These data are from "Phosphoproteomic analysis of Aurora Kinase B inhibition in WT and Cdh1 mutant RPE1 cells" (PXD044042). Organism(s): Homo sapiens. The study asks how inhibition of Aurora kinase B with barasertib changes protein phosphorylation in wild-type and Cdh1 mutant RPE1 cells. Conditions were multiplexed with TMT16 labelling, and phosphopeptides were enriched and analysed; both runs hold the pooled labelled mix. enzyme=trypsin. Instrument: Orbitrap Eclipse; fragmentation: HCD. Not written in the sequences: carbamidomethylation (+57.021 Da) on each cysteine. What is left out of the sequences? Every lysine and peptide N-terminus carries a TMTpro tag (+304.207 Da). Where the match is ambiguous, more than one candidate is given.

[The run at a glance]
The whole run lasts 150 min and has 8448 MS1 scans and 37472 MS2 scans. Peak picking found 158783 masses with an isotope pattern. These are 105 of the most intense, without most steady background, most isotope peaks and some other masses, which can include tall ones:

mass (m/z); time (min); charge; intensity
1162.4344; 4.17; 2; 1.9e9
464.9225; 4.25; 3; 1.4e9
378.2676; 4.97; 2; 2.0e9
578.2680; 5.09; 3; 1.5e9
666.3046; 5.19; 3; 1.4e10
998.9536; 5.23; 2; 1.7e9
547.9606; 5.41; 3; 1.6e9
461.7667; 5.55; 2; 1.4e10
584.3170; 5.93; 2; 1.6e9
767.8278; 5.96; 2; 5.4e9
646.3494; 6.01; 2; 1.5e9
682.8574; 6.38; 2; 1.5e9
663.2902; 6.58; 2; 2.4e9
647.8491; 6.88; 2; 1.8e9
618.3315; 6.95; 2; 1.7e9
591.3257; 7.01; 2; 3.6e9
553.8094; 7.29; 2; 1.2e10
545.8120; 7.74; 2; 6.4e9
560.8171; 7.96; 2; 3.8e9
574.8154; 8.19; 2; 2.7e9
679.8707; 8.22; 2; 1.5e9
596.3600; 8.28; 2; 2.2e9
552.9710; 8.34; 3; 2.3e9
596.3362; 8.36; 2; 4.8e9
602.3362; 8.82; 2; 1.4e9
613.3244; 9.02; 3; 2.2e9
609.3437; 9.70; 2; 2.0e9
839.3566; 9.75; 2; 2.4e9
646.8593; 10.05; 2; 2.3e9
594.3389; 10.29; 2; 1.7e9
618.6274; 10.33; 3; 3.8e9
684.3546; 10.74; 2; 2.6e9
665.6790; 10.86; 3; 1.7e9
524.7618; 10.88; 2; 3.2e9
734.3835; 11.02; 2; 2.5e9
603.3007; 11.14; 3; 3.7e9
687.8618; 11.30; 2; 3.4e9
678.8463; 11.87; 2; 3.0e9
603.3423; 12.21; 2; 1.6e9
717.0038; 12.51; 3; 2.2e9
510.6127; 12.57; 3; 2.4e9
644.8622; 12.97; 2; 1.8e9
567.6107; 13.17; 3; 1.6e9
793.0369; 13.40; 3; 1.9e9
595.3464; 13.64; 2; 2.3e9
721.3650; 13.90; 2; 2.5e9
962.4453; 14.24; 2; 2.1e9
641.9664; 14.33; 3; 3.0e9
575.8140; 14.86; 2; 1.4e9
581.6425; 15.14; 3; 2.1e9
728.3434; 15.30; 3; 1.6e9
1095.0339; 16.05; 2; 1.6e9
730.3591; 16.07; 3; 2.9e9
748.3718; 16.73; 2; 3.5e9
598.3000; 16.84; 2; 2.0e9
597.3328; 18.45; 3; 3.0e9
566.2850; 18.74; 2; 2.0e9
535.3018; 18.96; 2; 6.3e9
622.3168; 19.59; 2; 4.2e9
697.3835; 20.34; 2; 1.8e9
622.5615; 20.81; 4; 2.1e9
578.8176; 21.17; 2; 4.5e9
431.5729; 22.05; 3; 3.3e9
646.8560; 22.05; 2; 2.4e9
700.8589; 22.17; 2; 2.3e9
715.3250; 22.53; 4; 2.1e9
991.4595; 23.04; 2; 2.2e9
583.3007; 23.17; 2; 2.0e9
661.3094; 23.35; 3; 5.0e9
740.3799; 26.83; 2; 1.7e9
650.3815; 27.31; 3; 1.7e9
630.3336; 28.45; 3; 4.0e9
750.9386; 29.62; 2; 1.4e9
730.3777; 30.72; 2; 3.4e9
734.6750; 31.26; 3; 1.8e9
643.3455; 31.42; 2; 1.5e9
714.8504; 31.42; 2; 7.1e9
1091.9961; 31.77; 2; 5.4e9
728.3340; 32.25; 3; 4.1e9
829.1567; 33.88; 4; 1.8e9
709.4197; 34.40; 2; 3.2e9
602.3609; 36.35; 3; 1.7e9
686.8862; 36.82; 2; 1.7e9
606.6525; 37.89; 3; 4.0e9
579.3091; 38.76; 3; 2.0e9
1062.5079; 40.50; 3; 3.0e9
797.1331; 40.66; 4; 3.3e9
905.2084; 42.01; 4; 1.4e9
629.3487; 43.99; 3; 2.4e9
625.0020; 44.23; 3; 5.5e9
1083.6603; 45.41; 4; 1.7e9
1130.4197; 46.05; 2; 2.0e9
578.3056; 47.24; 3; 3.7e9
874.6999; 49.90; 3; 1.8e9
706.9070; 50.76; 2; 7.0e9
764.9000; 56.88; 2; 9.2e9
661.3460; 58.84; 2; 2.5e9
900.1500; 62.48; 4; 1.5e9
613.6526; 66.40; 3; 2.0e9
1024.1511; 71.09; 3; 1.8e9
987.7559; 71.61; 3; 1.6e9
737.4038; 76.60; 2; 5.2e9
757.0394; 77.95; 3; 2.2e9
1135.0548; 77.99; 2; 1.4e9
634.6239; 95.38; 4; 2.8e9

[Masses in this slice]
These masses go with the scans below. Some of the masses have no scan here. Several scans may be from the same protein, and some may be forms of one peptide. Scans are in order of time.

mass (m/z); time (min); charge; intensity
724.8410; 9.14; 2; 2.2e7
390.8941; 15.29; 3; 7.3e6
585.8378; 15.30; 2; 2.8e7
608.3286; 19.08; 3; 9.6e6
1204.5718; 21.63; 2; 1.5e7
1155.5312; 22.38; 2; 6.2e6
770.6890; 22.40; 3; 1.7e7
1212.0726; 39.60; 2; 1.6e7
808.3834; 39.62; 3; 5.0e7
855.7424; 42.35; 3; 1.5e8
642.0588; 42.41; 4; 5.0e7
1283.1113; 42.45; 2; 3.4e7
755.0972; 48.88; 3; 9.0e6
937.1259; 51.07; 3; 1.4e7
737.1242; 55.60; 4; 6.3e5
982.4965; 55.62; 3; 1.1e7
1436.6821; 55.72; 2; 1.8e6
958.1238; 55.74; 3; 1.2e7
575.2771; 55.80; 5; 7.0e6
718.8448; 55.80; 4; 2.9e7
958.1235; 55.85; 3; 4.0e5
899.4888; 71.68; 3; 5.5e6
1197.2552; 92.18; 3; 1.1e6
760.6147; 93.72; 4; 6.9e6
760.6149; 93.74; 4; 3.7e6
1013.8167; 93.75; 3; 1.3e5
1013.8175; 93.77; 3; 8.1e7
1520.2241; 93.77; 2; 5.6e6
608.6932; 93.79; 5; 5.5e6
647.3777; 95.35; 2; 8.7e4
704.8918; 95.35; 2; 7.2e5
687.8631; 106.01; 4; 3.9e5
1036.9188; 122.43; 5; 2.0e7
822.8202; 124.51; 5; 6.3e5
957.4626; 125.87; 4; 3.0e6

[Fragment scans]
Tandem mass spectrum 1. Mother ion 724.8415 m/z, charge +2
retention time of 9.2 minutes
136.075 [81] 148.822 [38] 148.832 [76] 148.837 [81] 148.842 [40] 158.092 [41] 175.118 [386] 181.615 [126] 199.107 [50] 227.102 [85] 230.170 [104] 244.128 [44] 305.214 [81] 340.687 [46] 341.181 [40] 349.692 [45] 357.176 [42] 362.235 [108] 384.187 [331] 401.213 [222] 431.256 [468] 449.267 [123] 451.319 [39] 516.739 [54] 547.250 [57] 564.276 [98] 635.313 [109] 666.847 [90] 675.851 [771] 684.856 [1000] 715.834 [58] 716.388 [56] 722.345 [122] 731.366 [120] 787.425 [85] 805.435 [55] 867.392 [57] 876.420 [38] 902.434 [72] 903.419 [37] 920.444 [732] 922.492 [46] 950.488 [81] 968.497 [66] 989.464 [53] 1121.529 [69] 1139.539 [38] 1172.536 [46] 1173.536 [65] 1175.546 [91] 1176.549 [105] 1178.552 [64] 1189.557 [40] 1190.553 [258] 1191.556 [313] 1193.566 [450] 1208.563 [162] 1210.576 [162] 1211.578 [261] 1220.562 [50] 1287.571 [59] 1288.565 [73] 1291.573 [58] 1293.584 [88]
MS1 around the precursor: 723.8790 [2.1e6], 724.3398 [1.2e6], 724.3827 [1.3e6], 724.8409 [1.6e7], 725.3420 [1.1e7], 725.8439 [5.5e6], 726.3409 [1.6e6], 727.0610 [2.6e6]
Match: GS(ph)PTSAYPER (99%)
Annotation: 136.075: imm(Y) | 158.092: y1-NH3 | 175.118: y1 | 199.107: int(PT) | 227.102: int(PE) | 305.214: intact tag | 357.176: int(PTSA) | 362.235: b1 | 384.187: y3-NH3 | 401.213: y3 | 431.256: b2-H3PO4 | 547.250: y4-NH3 | 564.276: y4 | 635.313: y5 | 675.851: precursor-H3PO4 2+ | 715.834: precursor-H2O 2+ | 716.388: b5-H3PO4 | 722.345: y6 | 787.425: b6-H3PO4 | 867.392: b6-H2O | 902.434: y8-H2O | 903.419: y8-NH3 | 920.444: y8 | 950.488: b7-H3PO4 | 989.464: y9-H3PO4

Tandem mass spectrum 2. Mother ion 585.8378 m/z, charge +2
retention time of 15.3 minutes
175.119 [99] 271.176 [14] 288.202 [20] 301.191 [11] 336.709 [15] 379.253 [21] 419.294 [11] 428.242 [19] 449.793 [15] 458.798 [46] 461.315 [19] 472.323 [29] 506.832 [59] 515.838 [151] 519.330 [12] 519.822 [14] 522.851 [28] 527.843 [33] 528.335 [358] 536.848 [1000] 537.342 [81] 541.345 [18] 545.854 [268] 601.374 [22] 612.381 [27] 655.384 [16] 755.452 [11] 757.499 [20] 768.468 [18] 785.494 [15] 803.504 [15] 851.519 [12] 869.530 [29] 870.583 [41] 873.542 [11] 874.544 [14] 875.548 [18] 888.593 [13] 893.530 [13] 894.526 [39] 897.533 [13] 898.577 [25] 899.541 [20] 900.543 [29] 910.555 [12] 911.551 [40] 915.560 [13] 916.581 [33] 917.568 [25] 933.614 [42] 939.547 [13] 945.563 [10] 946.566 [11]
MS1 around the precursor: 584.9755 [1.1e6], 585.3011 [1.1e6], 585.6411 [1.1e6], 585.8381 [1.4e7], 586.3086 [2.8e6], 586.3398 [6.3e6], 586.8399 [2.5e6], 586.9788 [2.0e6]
Match: RAS(ph)AILR (99%)
Annotation: 175.119: y1 | 271.176: y2-NH3 | 288.202: y2 | 336.709: b4-H3PO4 2+ | 449.793: b6-H3PO4 2+ | 461.315: b1 | 472.323: y4 | 536.848: precursor-H3PO4 2+ | 541.345: y5-H3PO4 | 601.374: b3-H3PO4 | 612.381: y6-H3PO4 | 785.494: b5-H3PO4 | 898.577: b6-H3PO4

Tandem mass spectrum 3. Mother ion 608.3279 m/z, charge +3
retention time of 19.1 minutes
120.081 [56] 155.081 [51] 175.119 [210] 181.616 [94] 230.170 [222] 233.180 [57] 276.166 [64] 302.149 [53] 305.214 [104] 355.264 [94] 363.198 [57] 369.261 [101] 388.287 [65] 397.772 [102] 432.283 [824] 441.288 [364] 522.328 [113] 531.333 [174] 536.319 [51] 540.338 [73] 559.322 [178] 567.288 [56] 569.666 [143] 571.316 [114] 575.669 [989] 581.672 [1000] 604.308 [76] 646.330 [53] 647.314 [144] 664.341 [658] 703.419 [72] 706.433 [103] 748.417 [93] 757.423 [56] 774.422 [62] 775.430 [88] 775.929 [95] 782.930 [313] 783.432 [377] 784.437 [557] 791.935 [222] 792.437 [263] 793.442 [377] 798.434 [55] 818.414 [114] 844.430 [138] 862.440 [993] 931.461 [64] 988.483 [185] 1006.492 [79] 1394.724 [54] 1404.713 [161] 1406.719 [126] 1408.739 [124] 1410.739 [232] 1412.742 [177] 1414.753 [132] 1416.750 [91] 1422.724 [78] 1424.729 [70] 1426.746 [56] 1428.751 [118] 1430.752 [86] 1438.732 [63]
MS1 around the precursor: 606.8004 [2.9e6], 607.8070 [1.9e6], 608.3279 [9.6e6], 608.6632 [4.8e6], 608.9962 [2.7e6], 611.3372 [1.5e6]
Match: KGS(ph)PTPGFSTR (95%)
Annotation: 120.081: imm(F) | 155.081: int(PG) | 175.119: y1 | 276.166: y2 | 302.149: int(PGF) | 305.214: intact tag | 363.198: y3 | 369.261: b1 2+ | 397.772: b2 2+ | 432.283: b3-H3PO4 2+ | 531.333: b5-H3PO4 2+ | 567.288: y5 | 571.316: b5-H2O 2+ | 575.669: precursor-H3PO4 3+ | 646.330: y6-H2O | 647.314: y6-NH3 | 664.341: y6 | 844.430: y8-H2O | 862.440: y8 | 931.461: y9-H3PO4 | 988.483: y10-H3PO4

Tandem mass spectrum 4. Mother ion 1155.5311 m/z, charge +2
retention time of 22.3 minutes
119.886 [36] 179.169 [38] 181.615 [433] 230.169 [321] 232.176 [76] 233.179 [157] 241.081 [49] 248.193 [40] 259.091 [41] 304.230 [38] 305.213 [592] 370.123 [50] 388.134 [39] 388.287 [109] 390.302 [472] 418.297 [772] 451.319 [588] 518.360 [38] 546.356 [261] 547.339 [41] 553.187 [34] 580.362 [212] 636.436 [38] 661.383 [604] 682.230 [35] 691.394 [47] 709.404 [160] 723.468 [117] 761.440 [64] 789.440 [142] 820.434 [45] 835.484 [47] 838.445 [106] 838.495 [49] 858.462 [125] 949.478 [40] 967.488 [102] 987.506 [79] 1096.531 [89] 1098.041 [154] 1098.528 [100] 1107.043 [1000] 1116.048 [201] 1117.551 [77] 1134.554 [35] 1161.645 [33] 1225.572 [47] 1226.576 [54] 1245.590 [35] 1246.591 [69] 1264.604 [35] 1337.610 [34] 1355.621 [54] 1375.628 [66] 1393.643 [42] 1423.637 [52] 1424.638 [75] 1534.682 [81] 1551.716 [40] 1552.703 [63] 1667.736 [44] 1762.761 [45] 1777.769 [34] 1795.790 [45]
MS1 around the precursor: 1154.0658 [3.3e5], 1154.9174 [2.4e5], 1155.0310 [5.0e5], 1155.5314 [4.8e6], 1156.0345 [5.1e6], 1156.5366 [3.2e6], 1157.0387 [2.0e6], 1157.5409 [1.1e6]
Match: IQDQS(ph)EEEEEEEK (99%)
Annotation: 241.081: int(EE-H2O) | 259.091: int(EE) | 305.213: intact tag | 370.123: int(EEE-H2O) | 388.134: int(EEE) | 390.302: a1 | 418.297: b1 | 451.319: y1 | 518.360: a2 | 546.356: b2 | 580.362: y2 | 661.383: b3 | 691.394: y3-H2O | 709.404: y3 | 789.440: b4 | 820.434: y4-H2O | 838.445: y4 | 858.462: b5-H3PO4 | 949.478: y5-H2O | 967.488: y5 | 987.506: b6-H3PO4 | 1096.531: y6 | 1225.572: y7 | 1226.576: y7 isotope | 1245.590: b8-H3PO4 | 1423.637: y9-H3PO4 | 1424.638: y9-H3PO4 isotope

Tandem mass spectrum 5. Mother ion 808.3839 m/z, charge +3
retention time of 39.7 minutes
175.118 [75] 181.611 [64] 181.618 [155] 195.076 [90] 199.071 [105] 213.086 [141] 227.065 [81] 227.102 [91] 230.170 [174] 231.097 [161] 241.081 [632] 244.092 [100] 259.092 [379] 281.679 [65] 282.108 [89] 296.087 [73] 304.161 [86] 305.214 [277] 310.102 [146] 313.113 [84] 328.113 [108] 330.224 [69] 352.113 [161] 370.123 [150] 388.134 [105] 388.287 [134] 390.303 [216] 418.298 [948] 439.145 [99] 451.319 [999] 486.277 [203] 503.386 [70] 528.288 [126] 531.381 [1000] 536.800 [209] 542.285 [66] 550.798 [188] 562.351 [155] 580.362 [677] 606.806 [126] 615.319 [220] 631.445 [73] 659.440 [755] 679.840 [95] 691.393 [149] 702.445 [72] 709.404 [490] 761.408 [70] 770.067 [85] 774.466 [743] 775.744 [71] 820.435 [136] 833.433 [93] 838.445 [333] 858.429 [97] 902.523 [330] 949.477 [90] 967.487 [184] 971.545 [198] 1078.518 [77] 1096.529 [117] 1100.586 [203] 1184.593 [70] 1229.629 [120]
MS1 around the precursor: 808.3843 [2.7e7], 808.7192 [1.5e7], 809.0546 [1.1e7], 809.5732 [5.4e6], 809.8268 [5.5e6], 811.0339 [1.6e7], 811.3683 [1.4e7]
Against scan 4, this peptide measures about 113.08 Da heavier. Shared peaks include scan 4's b1, y1, y2, y3, y4, y5 and y6. Shifted by that mass: scan 4's b2 to 659.440 (b3 here), b3 to 774.466 (b4 here), b4 to 902.523 (b5 here).
Match: LIQDQS(ph)EEEEEEEK (99%)
Annotation: 231.097: int(EE-CO) | 241.081: int(EE-H2O) | 244.092: int(QD) | 259.092: int(EE) | 281.679: y2-H2O 2+ | 305.214: intact tag | 370.123: int(EEE-H2O) | 388.134: int(EEE) | 390.303: a1 | 418.298: b1 | 451.319: y1 | 503.386: a2 | 531.381: b2 | 562.351: y2-H2O | 580.362: y2 | 631.445: a3 | 659.440: b3 | 691.393: y3-H2O | 709.404: y3 | 774.466: b4 | 820.435: y4-H2O | 838.445: y4 | 902.523: b5 | 949.477: y5-H2O | 967.487: y5 | 971.545: b6-H3PO4 | 1078.518: y6-H2O | 1096.529: y6 | 1100.586: b7-H3PO4 | 1229.629: b8-H3PO4

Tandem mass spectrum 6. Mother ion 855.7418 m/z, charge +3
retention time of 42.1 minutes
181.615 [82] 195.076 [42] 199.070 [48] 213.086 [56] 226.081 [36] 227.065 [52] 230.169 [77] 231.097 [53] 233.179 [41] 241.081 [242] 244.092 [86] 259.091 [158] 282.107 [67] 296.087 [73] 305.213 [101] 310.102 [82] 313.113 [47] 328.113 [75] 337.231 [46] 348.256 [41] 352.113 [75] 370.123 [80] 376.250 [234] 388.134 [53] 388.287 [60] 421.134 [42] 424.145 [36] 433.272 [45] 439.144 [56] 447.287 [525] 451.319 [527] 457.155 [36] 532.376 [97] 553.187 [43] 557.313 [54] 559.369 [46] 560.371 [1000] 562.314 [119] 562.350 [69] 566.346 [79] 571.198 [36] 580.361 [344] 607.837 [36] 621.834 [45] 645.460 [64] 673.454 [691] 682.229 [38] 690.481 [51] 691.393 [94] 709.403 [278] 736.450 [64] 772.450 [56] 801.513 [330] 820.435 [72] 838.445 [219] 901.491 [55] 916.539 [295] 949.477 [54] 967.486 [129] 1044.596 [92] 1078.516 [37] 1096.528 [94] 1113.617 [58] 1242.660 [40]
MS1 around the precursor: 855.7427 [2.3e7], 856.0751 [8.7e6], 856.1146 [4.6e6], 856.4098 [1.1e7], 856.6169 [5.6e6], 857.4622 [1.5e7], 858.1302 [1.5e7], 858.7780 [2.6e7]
Relative to scan 5, the neutral mass is about 142.07 Da heavier. Shared peaks include scan 5's y1, y2, y3, y4, y5 and y6. Moved by the same mass: that scan's b1 to 560.371 (b3 here), b2 to 673.454 (b4 here), b3 to 801.513 (b5 here), b4 to 916.539 (b6 here), b5 to 1044.596 (b7 here).
Match: AALIQDQS(ph)EEEEEEEK (99%)
Annotation: 231.097: int(EE-CO) | 241.081: int(EE-H2O) | 244.092: int(QD) | 259.091: int(EE) | 305.213: intact tag | 348.256: a1 | 370.123: int(EEE-H2O) | 376.250: b1 | 388.134: int(EEE) | 447.287: b2 | 451.319: y1 | 532.376: a3 | 560.371: b3 | 562.350: y2-H2O | 580.361: y2 | 645.460: a4 | 673.454: b4 | 691.393: y3-H2O | 709.403: y3 | 801.513: b5 | 820.435: y4-H2O | 838.445: y4 | 916.539: b6 | 949.477: y5-H2O | 967.486: y5 | 1044.596: b7 | 1078.516: y6-H2O | 1096.528: y6 | 1113.617: b8-H3PO4 | 1242.660: b9-H3PO4

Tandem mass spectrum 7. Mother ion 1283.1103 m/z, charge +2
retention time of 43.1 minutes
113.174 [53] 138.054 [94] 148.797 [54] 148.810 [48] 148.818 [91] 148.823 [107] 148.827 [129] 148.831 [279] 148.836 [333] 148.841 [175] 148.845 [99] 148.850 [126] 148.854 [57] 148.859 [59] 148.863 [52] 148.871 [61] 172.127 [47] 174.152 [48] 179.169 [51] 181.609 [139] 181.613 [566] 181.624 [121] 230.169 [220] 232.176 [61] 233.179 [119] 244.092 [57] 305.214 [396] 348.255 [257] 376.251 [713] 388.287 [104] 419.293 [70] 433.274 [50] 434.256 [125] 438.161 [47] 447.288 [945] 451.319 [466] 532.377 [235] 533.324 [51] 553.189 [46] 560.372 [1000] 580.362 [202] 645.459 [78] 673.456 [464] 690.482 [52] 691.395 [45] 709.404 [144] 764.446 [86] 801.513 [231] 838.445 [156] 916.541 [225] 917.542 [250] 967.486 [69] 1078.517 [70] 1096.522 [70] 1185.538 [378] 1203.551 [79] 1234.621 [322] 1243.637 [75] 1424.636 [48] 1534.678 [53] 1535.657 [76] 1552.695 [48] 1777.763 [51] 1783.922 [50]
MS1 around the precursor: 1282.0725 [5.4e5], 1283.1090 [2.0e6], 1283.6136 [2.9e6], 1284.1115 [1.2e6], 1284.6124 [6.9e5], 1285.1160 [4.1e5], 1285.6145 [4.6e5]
The same neutral mass as scan 6, in a different charge state. Shared peaks include scan 6's b5, b6, y1, y2, y3, y4, y5 and y6.
Match: AALIQDQS(ph)EEEEEEEK (99%)
Annotation: 244.092: int(QD) | 305.214: intact tag | 348.255: a1 | 376.251: b1 | 419.293: a2 | 447.288: b2 | 451.319: y1 | 532.377: a3 | 560.372: b3 | 580.362: y2 | 645.459: a4 | 673.456: b4 | 691.395: y3-H2O | 709.404: y3 | 801.513: b5 | 838.445: y4 | 916.541: b6 | 917.542: b6 isotope | 967.486: y5 | 1078.517: y6-H2O | 1096.522: y6

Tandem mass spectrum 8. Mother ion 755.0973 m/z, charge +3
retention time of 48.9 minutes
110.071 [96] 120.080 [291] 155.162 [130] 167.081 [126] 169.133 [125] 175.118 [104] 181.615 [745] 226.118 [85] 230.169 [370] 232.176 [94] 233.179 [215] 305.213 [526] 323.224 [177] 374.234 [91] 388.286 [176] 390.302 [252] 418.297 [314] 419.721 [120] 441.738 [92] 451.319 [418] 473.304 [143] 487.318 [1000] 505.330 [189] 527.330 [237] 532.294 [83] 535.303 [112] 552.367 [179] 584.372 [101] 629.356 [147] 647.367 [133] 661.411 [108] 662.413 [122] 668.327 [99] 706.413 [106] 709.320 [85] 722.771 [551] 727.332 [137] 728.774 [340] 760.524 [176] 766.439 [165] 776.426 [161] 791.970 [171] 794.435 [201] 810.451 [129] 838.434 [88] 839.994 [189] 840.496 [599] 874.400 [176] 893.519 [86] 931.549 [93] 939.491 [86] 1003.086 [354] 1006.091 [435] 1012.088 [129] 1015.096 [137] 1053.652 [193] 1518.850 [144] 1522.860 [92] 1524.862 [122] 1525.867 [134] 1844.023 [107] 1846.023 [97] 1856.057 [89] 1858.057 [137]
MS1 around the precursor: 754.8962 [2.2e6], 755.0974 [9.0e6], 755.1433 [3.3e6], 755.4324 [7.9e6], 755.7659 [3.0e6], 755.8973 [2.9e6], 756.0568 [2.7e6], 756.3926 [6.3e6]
Match: IS(ph)PPIKEEETK (99%)
Annotation: 305.213: intact tag | 390.302: a1 | 418.297: b1 | 451.319: y1 | 487.318: b2-H3PO4 | 552.367: y2 | 584.372: b3-H3PO4 | 810.451: y4 | 839.994: y9 2+ | 939.491: y5

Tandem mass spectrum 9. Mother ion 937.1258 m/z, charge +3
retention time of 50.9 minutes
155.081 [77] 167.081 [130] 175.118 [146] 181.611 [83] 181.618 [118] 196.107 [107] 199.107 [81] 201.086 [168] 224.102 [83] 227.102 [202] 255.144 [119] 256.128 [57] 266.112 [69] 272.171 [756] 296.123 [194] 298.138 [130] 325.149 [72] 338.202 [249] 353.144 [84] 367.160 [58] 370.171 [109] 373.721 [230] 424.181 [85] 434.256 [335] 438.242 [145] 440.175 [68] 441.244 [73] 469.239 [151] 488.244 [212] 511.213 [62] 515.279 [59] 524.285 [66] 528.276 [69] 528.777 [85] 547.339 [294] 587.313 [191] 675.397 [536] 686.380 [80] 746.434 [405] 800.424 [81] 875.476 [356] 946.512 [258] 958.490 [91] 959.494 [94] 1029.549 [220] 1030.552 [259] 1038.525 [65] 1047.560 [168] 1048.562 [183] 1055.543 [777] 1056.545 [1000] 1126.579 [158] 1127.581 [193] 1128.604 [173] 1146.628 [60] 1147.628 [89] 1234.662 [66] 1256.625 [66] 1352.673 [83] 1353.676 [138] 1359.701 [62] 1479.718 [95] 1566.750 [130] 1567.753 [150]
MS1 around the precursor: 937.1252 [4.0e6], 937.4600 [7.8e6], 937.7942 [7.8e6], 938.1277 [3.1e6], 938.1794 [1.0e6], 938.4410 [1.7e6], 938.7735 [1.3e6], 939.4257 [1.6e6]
Match: ELQAEATVSGS(ph)PEAPGTNVVSEPR (80%); else ELQAEATVS(ph)GSPEAPGTNVVSEPR (15%)
Localization is not certain.
Annotation (best match): 155.081: int(PG) | 175.118: y1 | 199.107: int(PE-CO) | 201.086: int(AE) | 227.102: int(PE) | 255.144: y2-NH3 | 256.128: int(PGT) | 272.171: y2 | 298.138: int(PEA) | 370.171: int(PGTN) | 434.256: b1 | 469.239: int(PGTNV) | 488.244: y4 | 528.276: y10 2+ | 528.777: y10 2+ isotope | 547.339: b2 | 587.313: y5 | 675.397: b3 | 686.380: y6 | 746.434: b4 | 800.424: y7 | 875.476: b5 | 946.512: b6 | 958.490: y9 | 959.494: y9 isotope | 1029.549: b7-H2O | 1030.552: b7-H2O isotope | 1038.525: y10-NH3 | 1047.560: b7 | 1048.562: b7 isotope | 1055.543: y10 | 1056.545: y10 isotope | 1126.579: y11 | 1127.581: y11 isotope | 1146.628: b8 | 1352.673: y13 | 1359.701: b11-H3PO4

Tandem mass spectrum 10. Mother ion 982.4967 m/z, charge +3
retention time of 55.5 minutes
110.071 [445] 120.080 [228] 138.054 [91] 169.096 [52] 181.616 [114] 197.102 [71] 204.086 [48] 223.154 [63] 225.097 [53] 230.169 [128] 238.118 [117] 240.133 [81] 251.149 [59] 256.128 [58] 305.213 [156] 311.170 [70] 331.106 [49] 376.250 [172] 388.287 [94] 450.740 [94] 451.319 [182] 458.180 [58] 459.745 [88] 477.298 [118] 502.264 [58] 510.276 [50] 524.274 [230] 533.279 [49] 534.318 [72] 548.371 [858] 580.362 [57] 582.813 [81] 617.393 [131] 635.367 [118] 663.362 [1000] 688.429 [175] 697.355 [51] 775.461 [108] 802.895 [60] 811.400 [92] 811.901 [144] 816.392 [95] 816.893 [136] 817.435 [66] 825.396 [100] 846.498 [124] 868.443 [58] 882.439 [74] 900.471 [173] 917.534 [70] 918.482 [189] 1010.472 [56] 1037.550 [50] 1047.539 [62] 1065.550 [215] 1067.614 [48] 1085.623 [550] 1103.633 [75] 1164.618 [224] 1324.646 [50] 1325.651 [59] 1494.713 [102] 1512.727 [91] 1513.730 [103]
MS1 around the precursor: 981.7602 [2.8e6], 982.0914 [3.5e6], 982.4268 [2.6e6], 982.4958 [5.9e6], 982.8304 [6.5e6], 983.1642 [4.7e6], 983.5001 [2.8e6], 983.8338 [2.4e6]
Match: ATGEPGTFVCTSHLPAAASAS(ph)PK (99%)
Annotation: 110.071: imm(H) | 120.080: imm(F) | 169.096: int(PA) | 197.102: int(SH-CO) | 223.154: int(HL-CO) | 225.097: int(SH) | 238.118: int(PGT-H2O) | 240.133: int(PAA) | 251.149: int(HL) | 256.128: int(PGT) | 305.213: intact tag | 311.170: int(PAAA) | 376.250: b1 | 451.319: y1 | 477.298: b2 | 502.264: int(PGTFV) | 534.318: b3 | 548.371: y2 | 617.393: y3-H3PO4 | 635.367: a4 | 663.362: b4 | 688.429: y4-H3PO4 | 697.355: y3-H2O | 775.461: y5-H3PO4 | 802.895: y13-NH3 2+ | 816.392: b13-H2O 2+ | 816.893: b13-H2O 2+ isotope | 817.435: b6 | 825.396: b13 2+ | 846.498: y6-H3PO4 | 900.471: b7-H2O | 917.534: y7-H3PO4 | 918.482: b7 | 1037.550: a8 | 1047.539: b8-H2O | 1065.550: b8 | 1085.623: y9-H3PO4 | 1164.618: b9 | 1324.646: b10 | 1325.651: b10 isotope | 1494.713: b12-H2O | 1512.727: b12 | 1513.730: b12 isotope

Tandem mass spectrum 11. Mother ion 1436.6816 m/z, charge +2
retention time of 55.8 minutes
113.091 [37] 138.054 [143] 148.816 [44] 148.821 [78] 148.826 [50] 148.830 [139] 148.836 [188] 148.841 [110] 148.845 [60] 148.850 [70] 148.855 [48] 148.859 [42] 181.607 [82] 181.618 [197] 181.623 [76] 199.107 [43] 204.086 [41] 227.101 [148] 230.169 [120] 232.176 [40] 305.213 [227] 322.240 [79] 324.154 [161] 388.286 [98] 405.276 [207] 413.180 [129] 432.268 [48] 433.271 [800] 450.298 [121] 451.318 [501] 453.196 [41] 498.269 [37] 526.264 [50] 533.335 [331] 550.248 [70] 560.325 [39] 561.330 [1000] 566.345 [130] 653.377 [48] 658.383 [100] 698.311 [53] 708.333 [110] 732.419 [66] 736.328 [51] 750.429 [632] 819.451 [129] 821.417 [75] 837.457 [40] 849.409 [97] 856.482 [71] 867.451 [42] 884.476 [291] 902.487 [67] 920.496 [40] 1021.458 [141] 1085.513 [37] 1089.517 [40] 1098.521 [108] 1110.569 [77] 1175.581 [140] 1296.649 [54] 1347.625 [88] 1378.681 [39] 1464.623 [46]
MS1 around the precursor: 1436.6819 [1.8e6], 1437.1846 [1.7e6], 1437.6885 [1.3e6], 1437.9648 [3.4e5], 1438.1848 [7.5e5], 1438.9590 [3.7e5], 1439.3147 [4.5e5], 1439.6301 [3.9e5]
Match: QQPPEPEWIGDGESTS(ph)PSDK (70%); else QQPPEPEWIGDGEST(ph)SPSDK (20%); else QQPPEPEWIGDGES(ph)TSPSDK (5%)
Localization is not certain.
Annotation (best match): 199.107: int(PE-CO) | 227.101: int(PE) | 305.213: intact tag | 324.154: int(PPE) | 405.276: a1 | 413.180: int(PEW) | 433.271: b1 | 451.318: y1 | 453.196: int(PEPE) | 526.264: int(PEWI) | 533.335: a2 | 550.248: int(PPEPE) | 561.330: b2 | 566.345: y2 | 653.377: y3 | 658.383: b3 | 698.311: int(PEWIGD) | 732.419: y4-H2O | 736.328: int(PPEPEW) | 750.429: y4 | 819.451: y5-H3PO4 | 856.482: a5 | 867.451: b5-NH3 | 884.476: b5 | 920.496: y6-H3PO4 | 1110.569: b7 | 1296.649: b8

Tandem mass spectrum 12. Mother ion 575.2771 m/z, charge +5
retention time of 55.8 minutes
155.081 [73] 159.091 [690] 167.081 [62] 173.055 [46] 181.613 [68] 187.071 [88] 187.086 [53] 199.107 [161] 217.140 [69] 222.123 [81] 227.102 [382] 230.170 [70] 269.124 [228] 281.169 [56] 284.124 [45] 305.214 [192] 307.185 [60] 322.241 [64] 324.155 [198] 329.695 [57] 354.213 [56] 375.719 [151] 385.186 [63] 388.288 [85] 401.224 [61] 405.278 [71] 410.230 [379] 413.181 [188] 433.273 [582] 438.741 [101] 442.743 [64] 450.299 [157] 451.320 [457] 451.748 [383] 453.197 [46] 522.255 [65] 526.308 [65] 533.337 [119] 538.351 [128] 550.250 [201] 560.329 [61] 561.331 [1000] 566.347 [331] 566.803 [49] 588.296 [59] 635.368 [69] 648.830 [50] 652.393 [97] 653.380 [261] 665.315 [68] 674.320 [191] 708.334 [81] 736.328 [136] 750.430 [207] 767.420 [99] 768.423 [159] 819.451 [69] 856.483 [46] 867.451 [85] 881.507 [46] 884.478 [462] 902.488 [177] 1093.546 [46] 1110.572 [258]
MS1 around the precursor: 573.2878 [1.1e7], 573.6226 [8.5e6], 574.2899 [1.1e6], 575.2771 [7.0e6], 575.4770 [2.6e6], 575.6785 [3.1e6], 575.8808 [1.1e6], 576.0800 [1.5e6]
Match: QQPPEPEWIGDGESTS(ph)PSDK (90%)
Annotation: 159.091: imm(W) | 173.055: int(GD) | 187.071: int(GE) | 199.107: int(PE-CO) | 227.102: int(PE) | 305.214: intact tag | 324.155: int(PPE) | 375.719: y4 2+ | 405.278: a1 | 410.230: y5-H3PO4 2+ | 413.181: int(PEW) | 433.273: b1 | 451.320: y1 | 453.197: int(PEPE) | 533.337: a2 | 550.250: int(PPEPE) | 561.331: b2 | 566.347: y2 | 635.368: y3-H2O | 653.380: y3 | 736.328: int(PPEPEW) | 750.430: y4 | 819.451: y5-H3PO4 | 856.483: a5 | 867.451: b5-NH3 | 884.478: b5 | 1093.546: b7-NH3 | 1110.572: b7

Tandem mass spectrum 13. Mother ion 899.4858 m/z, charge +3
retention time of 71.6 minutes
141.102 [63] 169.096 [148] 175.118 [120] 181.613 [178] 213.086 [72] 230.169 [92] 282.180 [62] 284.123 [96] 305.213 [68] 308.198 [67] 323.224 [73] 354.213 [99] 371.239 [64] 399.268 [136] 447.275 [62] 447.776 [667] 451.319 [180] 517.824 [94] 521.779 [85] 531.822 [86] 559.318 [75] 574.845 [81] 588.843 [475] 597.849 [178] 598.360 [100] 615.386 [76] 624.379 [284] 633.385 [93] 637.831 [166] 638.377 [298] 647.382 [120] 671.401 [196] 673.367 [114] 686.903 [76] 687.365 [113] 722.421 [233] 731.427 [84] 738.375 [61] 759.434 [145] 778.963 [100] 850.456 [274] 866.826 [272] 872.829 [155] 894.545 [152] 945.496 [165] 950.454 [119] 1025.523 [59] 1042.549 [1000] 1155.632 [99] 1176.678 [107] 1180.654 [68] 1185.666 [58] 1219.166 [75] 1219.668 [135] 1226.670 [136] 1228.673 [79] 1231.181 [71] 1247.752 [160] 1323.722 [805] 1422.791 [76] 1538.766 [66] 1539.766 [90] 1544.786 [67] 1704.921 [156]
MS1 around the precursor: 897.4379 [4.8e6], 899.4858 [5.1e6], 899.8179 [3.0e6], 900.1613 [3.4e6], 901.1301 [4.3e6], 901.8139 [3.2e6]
Match: PGRPLS(ph)PANVPALPGETVTSPVR (99%)
Annotation: 141.102: int(PA-CO) | 169.096: int(PA) | 175.118: y1 | 282.180: int(PAL) | 284.123: int(PGE) | 305.213: intact tag | 308.198: b3 2+ | 354.213: y3-NH3 | 371.239: y3 | 447.776: b6-H3PO4 2+ | 521.779: y10 2+ | 531.822: b8-H3PO4 2+ | 559.318: y5 | 588.843: b9-H3PO4 2+ | 598.360: b3-NH3 | 615.386: b3 | 637.831: b9 2+ | 638.377: b10-H3PO4 2+ | 686.903: b11-H3PO4 2+ | 687.365: b10 2+ | 722.421: b12-H3PO4 2+ | 759.434: y7 | 778.963: b13-H3PO4 2+ | 866.826: precursor-H3PO4 3+ | 894.545: b6-H3PO4 | 945.496: y9 | 1025.523: y10-NH3 | 1042.549: y10 | 1155.632: y11 | 1176.678: b9-H3PO4 | 1226.670: y12 | 1323.722: y13 | 1422.791: y14 | 1704.921: y17

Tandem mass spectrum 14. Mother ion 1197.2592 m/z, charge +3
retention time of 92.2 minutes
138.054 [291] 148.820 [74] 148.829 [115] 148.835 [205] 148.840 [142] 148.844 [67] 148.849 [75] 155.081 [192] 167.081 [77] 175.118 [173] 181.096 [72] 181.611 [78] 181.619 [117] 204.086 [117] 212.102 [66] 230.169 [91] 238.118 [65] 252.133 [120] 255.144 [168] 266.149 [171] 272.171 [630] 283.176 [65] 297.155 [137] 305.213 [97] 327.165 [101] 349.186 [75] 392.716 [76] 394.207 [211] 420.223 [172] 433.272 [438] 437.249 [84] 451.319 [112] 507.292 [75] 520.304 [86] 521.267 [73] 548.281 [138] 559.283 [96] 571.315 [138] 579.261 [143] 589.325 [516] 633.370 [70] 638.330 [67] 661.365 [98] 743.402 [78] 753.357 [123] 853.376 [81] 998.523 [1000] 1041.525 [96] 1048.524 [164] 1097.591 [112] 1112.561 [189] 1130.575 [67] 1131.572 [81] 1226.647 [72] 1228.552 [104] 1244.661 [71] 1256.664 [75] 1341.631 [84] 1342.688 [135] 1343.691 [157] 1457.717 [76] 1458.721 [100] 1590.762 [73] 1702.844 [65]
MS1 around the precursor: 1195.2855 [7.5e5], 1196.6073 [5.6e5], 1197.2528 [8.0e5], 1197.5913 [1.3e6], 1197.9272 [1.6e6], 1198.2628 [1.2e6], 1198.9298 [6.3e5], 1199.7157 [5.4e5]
Match: QSS(ph)PSTNAALPGPPAQLMDSSAVPGTALGTEPR (85%)
Annotation: 155.081: int(PG) | 175.118: y1 | 252.133: int(PGP) | 255.144: y2-NH3 | 266.149: int(PPA) | 272.171: y2 | 297.155: int(PAQ) | 305.213: intact tag | 327.165: int(PGTA) | 349.186: int(PGPP) | 394.207: int(PPAQ) | 420.223: int(PGPPA) | 433.272: b1 | 507.292: int(PPAQL) | 520.304: b2 | 548.281: int(PGPPAQ) | 559.283: y5 | 589.325: b3-H3PO4 | 638.330: int(PPAQLM) | 743.402: y7 | 853.376: b5-H2O | 998.523: y10 | 1097.591: y11 | 1130.575: b9-H3PO4 | 1131.572: b9-H3PO4 isotope | 1228.552: b9 | 1341.631: b10 | 1342.688: y14 | 1343.691: y14 isotope | 1457.717: y15 | 1458.721: y15 isotope

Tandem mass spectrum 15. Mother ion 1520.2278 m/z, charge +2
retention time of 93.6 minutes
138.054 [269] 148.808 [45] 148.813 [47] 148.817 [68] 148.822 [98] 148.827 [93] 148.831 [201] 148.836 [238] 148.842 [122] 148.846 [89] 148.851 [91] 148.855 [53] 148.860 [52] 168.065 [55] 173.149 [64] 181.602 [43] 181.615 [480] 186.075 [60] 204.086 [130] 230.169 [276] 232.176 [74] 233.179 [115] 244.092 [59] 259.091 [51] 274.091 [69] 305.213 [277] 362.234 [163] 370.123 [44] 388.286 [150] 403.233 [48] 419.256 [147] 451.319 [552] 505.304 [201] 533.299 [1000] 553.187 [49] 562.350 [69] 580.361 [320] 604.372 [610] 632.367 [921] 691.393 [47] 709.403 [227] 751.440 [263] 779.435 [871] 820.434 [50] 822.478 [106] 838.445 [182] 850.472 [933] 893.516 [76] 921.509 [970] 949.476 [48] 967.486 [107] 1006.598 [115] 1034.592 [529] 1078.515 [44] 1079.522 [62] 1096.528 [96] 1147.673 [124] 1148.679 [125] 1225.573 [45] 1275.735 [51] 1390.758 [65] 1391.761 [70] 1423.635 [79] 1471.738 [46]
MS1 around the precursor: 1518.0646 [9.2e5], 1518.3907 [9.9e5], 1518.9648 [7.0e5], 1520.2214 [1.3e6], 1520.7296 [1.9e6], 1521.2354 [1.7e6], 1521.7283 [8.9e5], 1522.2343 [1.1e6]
Against scan 7, this peptide measures about 474.23 Da heavier. The peaks in common include that scan's y1, y2, y3, y4, y5 and y6. Shifted by that mass: scan 7's b1 to 850.472 (b6 here), b2 to 921.509 (b7 here), b3 to 1034.592 (b8 here), b4 to 1147.673 (b9 here), b5 to 1275.735 (b10 here).
Match: GGNVFAALIQDQS(ph)EEEEEEEK (99%)
Annotation: 244.092: int(QD) | 259.091: int(EE) | 305.213: intact tag | 362.234: b1 | 403.233: int(FAAL) | 419.256: b2 | 451.319: y1 | 505.304: a3 | 533.299: b3 | 562.350: y2-H2O | 580.361: y2 | 604.372: a4 | 632.367: b4 | 691.393: y3-H2O | 709.403: y3 | 751.440: a5 | 779.435: b5 | 820.434: y4-H2O | 822.478: a6 | 838.445: y4 | 850.472: b6 | 893.516: a7 | 921.509: b7 | 949.476: y5-H2O | 967.486: y5 | 1006.598: a8 | 1034.592: b8 | 1078.515: y6-H2O | 1096.528: y6 | 1147.673: b9 | 1148.679: b9 isotope | 1225.573: y7 | 1275.735: b10 | 1390.758: b11 | 1391.761: b11 isotope | 1423.635: y9-H3PO4

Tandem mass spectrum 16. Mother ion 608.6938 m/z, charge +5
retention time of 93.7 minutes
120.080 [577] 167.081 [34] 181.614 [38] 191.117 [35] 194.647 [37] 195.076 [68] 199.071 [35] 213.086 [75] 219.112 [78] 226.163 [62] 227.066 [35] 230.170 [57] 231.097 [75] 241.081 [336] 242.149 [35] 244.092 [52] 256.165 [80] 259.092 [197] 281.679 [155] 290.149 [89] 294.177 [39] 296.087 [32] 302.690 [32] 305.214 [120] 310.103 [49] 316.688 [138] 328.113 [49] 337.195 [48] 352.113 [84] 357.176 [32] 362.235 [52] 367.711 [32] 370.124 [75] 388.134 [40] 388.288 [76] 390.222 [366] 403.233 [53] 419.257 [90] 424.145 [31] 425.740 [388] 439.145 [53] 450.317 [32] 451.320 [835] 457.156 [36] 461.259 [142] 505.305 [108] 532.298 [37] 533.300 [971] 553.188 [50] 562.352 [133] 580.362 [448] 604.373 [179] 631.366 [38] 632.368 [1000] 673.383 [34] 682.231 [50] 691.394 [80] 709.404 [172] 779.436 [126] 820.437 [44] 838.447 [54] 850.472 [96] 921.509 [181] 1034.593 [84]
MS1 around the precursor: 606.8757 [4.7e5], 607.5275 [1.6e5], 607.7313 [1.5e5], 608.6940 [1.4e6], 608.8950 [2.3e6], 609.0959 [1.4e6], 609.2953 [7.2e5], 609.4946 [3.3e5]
The same neutral mass as scan 15, at another charge and at about the same time. The peaks in common include scan 15's b5, b6, b7, b8, y1, y2, y3 and y4.
Match: GGNVFAALIQDQS(ph)EEEEEEEK (99%)
Annotation: 120.080: imm(F) | 191.117: int(FA-CO) | 219.112: int(FA) | 226.163: y1 2+ | 231.097: int(EE-CO) | 241.081: int(EE-H2O) | 242.149: int(IQ) | 244.092: int(QD) | 256.165: int(AAL) | 259.092: int(EE) | 281.679: y2-H2O 2+ | 290.149: int(FAA) | 305.214: intact tag | 357.176: int(IQD) | 362.235: b1 | 370.124: int(EEE-H2O) | 388.134: int(EEE) | 403.233: int(FAAL) | 419.257: b2 | 451.320: y1 | 505.305: a3 | 533.300: b3 | 562.352: y2-H2O | 580.362: y2 | 604.373: a4 | 632.368: b4 | 691.394: y3-H2O | 709.404: y3 | 779.436: b5 | 820.437: y4-H2O | 838.447: y4 | 850.472: b6 | 921.509: b7 | 1034.593: b8

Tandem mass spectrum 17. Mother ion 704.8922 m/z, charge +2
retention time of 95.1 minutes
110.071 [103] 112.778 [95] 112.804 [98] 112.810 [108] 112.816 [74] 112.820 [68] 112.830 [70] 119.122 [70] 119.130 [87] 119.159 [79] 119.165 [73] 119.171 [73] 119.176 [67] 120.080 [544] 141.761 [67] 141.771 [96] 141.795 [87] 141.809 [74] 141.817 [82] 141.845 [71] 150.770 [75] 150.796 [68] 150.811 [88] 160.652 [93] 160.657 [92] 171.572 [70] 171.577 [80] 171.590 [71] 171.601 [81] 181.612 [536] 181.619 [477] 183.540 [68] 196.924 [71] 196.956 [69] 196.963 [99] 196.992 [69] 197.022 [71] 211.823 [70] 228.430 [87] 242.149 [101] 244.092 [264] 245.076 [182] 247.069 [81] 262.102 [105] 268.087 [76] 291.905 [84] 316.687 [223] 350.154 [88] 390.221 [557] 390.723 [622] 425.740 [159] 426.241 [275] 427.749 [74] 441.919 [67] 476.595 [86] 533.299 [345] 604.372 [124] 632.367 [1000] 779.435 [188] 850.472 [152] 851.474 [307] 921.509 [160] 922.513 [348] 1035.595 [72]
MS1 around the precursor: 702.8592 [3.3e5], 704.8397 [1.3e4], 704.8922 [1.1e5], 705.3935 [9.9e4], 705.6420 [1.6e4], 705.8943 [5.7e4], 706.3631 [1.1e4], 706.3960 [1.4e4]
Relative to scan 16, the neutral mass is about 1630.66 Da lighter. The peaks in common include scan 16's b3, b4, b5, b6 and b7.
Match: GGNVFAALIQD (99%)
Annotation: 120.080: imm(F) | 244.092: y2-H2O | 245.076: y2-NH3 | 262.102: y2 | 533.299: b3 | 604.372: a4 | 632.367: b4 | 779.435: b5 | 850.472: b6 | 921.509: b7

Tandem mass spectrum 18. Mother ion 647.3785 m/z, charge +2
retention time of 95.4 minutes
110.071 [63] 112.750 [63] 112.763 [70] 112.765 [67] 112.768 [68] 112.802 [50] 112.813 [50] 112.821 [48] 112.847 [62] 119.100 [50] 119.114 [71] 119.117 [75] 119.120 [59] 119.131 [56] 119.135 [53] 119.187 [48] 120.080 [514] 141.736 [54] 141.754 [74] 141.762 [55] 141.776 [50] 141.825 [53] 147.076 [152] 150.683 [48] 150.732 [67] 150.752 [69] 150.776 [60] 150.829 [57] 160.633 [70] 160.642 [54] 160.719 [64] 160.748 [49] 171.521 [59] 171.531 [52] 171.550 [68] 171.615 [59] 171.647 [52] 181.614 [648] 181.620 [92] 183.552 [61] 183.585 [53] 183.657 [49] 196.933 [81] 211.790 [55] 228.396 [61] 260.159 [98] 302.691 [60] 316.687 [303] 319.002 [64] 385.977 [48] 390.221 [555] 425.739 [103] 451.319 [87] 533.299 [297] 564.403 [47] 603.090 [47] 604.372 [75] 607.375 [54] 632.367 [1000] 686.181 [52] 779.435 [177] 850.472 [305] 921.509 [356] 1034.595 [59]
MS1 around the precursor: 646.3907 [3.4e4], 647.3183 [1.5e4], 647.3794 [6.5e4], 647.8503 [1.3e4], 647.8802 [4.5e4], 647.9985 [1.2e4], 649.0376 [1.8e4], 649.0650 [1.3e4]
Compared with scan 17, the neutral mass is about 115.03 Da lighter. The two peak together, so the shorter may have broken off the longer in the ion source. The peaks in common include that scan's b3, b4, b5, b6 and b7. Shifted by that mass: scan 17's y2 to 147.076 (y1 here).
Match: GGNVFAALIQ (99%)
Annotation: 120.080: imm(F) | 147.076: y1 | 260.159: y2 | 533.299: b3 | 604.372: a4 | 632.367: b4 | 779.435: b5 | 850.472: b6 | 921.509: b7 | 1034.595: b8

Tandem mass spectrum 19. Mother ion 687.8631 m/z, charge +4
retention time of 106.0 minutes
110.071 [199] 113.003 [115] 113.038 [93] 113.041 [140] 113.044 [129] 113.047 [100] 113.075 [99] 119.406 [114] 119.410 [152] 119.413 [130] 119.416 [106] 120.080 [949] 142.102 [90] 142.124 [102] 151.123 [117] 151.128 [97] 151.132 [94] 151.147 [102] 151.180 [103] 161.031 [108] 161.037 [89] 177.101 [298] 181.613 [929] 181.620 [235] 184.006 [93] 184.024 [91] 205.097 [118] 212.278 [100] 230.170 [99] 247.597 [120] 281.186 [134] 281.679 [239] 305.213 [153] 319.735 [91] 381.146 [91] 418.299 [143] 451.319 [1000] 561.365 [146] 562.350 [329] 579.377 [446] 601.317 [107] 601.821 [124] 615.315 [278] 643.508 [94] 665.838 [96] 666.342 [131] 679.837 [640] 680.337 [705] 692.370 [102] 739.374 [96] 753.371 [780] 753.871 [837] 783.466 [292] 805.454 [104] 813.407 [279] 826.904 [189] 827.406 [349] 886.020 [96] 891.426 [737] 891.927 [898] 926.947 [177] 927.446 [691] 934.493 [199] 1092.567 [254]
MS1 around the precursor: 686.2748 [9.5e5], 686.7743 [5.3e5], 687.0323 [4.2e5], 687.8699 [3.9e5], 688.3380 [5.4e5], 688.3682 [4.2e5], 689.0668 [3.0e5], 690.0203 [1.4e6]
Match: INCLEGTHEFFEAIGFQK (99%)
Annotation: 110.071: imm(H) | 120.080: imm(F) | 177.101: int(GF-CO) | 205.097: int(GF) | 281.679: y2-NH3 2+ | 305.213: intact tag | 418.299: b1 | 451.319: y1 | 561.365: y2-H2O | 562.350: y2-NH3 | 579.377: y2 | 615.315: b8 2+ | 679.837: b9 2+ | 680.337: b9 2+ isotope | 692.370: b3 | 753.371: b10 2+ | 753.871: b10 2+ isotope | 783.466: y4 | 805.454: b4 | 826.904: b11 2+ | 827.406: b11 2+ isotope | 891.426: b12 2+ | 891.927: b12 2+ isotope | 926.947: b13 2+ | 934.493: b5 | 1092.567: b7

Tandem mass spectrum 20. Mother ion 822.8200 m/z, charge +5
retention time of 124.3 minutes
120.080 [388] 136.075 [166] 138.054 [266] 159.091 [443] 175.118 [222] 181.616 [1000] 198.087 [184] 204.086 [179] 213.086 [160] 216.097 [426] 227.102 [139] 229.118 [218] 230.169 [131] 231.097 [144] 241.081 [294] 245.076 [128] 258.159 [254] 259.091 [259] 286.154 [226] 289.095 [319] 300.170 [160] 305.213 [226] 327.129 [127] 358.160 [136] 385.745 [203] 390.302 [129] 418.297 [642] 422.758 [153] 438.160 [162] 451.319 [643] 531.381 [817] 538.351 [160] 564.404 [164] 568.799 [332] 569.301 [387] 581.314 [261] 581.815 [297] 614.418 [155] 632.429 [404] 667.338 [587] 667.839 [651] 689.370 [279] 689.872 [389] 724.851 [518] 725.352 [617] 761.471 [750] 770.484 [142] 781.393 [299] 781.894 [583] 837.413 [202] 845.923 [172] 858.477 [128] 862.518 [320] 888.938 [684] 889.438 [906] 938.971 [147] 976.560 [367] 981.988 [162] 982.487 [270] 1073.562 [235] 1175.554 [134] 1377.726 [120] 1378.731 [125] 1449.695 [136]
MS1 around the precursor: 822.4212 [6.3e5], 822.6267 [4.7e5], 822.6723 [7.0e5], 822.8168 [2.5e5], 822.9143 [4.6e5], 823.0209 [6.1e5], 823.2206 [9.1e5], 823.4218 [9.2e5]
Match: LITETNCQLWVVEEQSVSQIDGDFEDYKR (99%)
Annotation: 120.080: imm(F) | 136.075: imm(Y) | 159.091: imm(W) | 175.118: y1 | 305.213: intact tag | 358.160: int(VEE) | 385.745: y3 2+ | 390.302: a1 | 418.297: b1 | 531.381: b2 | 581.314: y6 2+ | 581.815: y6 2+ isotope | 614.418: b3-H2O | 632.429: b3 | 667.338: y8 2+ | 667.839: y8 2+ isotope | 724.851: y9 2+ | 725.352: y9 2+ isotope | 761.471: b4 | 770.484: y3 | 781.393: y10 2+ | 862.518: b5 | 888.938: y12 2+ | 889.438: y12 2+ isotope | 976.560: b6 | 981.988: y14 2+ | 982.487: y14 2+ isotope | 1377.726: b9 | 1378.731: b9 isotope

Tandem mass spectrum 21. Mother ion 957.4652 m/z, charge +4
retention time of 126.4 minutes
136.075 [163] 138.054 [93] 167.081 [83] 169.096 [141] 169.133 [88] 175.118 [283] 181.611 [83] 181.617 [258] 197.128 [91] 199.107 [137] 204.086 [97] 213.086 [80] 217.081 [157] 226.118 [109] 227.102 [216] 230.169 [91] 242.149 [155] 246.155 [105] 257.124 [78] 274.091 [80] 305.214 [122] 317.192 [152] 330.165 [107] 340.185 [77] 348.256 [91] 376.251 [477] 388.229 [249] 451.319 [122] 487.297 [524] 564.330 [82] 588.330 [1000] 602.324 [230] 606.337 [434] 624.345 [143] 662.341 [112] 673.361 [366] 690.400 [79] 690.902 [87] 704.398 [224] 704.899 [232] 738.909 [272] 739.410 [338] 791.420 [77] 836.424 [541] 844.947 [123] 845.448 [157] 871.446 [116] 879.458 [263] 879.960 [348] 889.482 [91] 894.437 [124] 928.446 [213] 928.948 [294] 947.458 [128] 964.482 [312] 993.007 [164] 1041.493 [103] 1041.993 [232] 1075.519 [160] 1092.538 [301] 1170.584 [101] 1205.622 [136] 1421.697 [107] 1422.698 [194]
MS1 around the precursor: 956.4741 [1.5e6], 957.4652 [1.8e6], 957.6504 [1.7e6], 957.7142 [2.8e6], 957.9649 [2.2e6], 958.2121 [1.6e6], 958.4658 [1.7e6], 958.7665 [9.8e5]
Match: APDPEGLARPVS(ph)PDS(ph)PEIISELQQYADVAAAR (99%)
Annotation: 136.075: imm(Y) | 169.133: int(PV-CO) | 175.118: y1 | 197.128: int(PV) | 199.107: int(PE-CO) | 213.086: int(PD) | 217.081: int(SE) | 227.102: int(PE) | 242.149: int(LQ) | 246.155: y2 | 257.124: int(QQ) | 305.214: intact tag | 317.192: y3 | 330.165: int(ISE) | 340.185: int(PEI) | 348.256: a1 | 376.251: b1 | 388.229: y4 | 487.297: y5 | 588.330: b3 | 602.324: y6 | 606.337: b9 2+ | 624.345: int(PEGLAR) | 673.361: y7 | 704.398: b11 2+ | 704.899: b11 2+ isotope | 738.909: b12-H3PO4 2+ | 739.410: b12-H3PO4 2+ isotope | 836.424: y8 | 844.947: b14-H3PO4 2+ | 845.448: b14-H3PO4 2+ isotope | 871.446: b6 | 879.960: y16-H2O 2+ | 928.446: b15-H3PO4 2+ | 928.948: b15-H3PO4 2+ isotope | 947.458: y9-NH3 | 964.482: y9 | 1041.493: b17-H3PO4 2+ | 1041.993: b17-H3PO4 2+ isotope | 1075.519: y10-NH3 | 1092.538: y10 | 1205.622: y11 | 1421.697: y13

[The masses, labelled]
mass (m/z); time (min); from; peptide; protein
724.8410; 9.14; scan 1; GS(ph)PTSAYPER; FAM83H
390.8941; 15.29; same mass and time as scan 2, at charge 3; RAS(ph)AILR; RPL28
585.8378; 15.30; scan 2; RAS(ph)AILR; RPL28
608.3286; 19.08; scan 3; KGS(ph)PTPGFSTR; FAM83H
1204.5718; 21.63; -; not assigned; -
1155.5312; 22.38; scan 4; IQDQS(ph)EEEEEEEK; ABCF1
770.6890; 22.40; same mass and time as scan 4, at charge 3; IQDQS(ph)EEEEEEEK; ABCF1
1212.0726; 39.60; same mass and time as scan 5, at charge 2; LIQDQS(ph)EEEEEEEK; ABCF1
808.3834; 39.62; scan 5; LIQDQS(ph)EEEEEEEK; ABCF1
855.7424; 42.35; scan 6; AALIQDQS(ph)EEEEEEEK; ABCF1
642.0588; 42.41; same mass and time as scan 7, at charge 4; AALIQDQS(ph)EEEEEEEK; ABCF1
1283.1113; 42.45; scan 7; AALIQDQS(ph)EEEEEEEK; ABCF1
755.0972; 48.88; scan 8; IS(ph)PPIKEEETK; ZC3H14
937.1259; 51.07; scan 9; ELQAEATVSGS(ph)PEAPGTNVVSEPR (site uncertain); UBXN6
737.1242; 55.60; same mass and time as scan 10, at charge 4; ATGEPGTFVCTSHLPAAASAS(ph)PK; MICALL2
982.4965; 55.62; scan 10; ATGEPGTFVCTSHLPAAASAS(ph)PK; MICALL2
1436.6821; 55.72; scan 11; QQPPEPEWIGDGESTS(ph)PSDK (site uncertain); ABCF1
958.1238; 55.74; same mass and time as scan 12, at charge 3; QQPPEPEWIGDGESTS(ph)PSDK; ABCF1
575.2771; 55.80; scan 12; QQPPEPEWIGDGESTS(ph)PSDK; ABCF1
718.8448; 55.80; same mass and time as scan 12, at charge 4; QQPPEPEWIGDGESTS(ph)PSDK; ABCF1
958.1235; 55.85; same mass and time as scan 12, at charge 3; QQPPEPEWIGDGESTS(ph)PSDK; ABCF1
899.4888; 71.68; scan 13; PGRPLS(ph)PANVPALPGETVTSPVR; MICALL2
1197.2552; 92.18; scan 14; QSS(ph)PSTNAALPGPPAQLMDSSAVPGTALGTEPR; RAD54L2
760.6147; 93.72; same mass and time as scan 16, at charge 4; GGNVFAALIQDQS(ph)EEEEEEEK; ABCF1
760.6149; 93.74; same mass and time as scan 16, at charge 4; GGNVFAALIQDQS(ph)EEEEEEEK; ABCF1
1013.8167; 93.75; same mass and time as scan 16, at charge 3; GGNVFAALIQDQS(ph)EEEEEEEK; ABCF1
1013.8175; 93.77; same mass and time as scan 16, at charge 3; GGNVFAALIQDQS(ph)EEEEEEEK; ABCF1
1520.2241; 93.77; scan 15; GGNVFAALIQDQS(ph)EEEEEEEK; ABCF1
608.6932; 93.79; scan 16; GGNVFAALIQDQS(ph)EEEEEEEK; ABCF1
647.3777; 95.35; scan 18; GGNVFAALIQ; ABCF1
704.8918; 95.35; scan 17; GGNVFAALIQD; ABCF1
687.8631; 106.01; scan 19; INCLEGTHEFFEAIGFQK; UBXN6
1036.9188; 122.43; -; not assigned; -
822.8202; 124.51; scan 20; LITETNCQLWVVEEQSVSQIDGDFEDYKR; ABCF1
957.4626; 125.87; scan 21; APDPEGLARPVS(ph)PDS(ph)PEIISELQQYADVAAAR; RAD54L2

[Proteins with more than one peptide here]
- Scans 1 and 3: 2 peptides of Protein FAM83H (FAM83H, Q6ZRV2). These scans cover residues 869-889 of its 1179 residues.
- Scans 4, 5, 6, 7, 11, 12, 15, 16, 17, 18 and 20: 8 peptides of ATP-binding cassette sub-family F member 1 (ABCF1, Q8NE71). These scans cover residues 7-26, 128-148 and 801-829 of its 845 residues.
- Scans 9 and 19: 2 peptides of UBX domain-containing protein 6 (UBXN6, Q9BZV1). These scans cover residues 86-109 and 208-225 of its 441 residues.
- Scans 10 and 13: 2 peptides of MICAL-like protein 2 (MICALL2, Q8IY33). These scans cover residues 229-251 and 707-729 of its 904 residues.
- Scans 14 and 21: 2 peptides of Helicase ARIP4 (RAD54L2, Q9Y4B4). These scans cover residues 1158-1189 and 1193-1225 of its 1467 residues.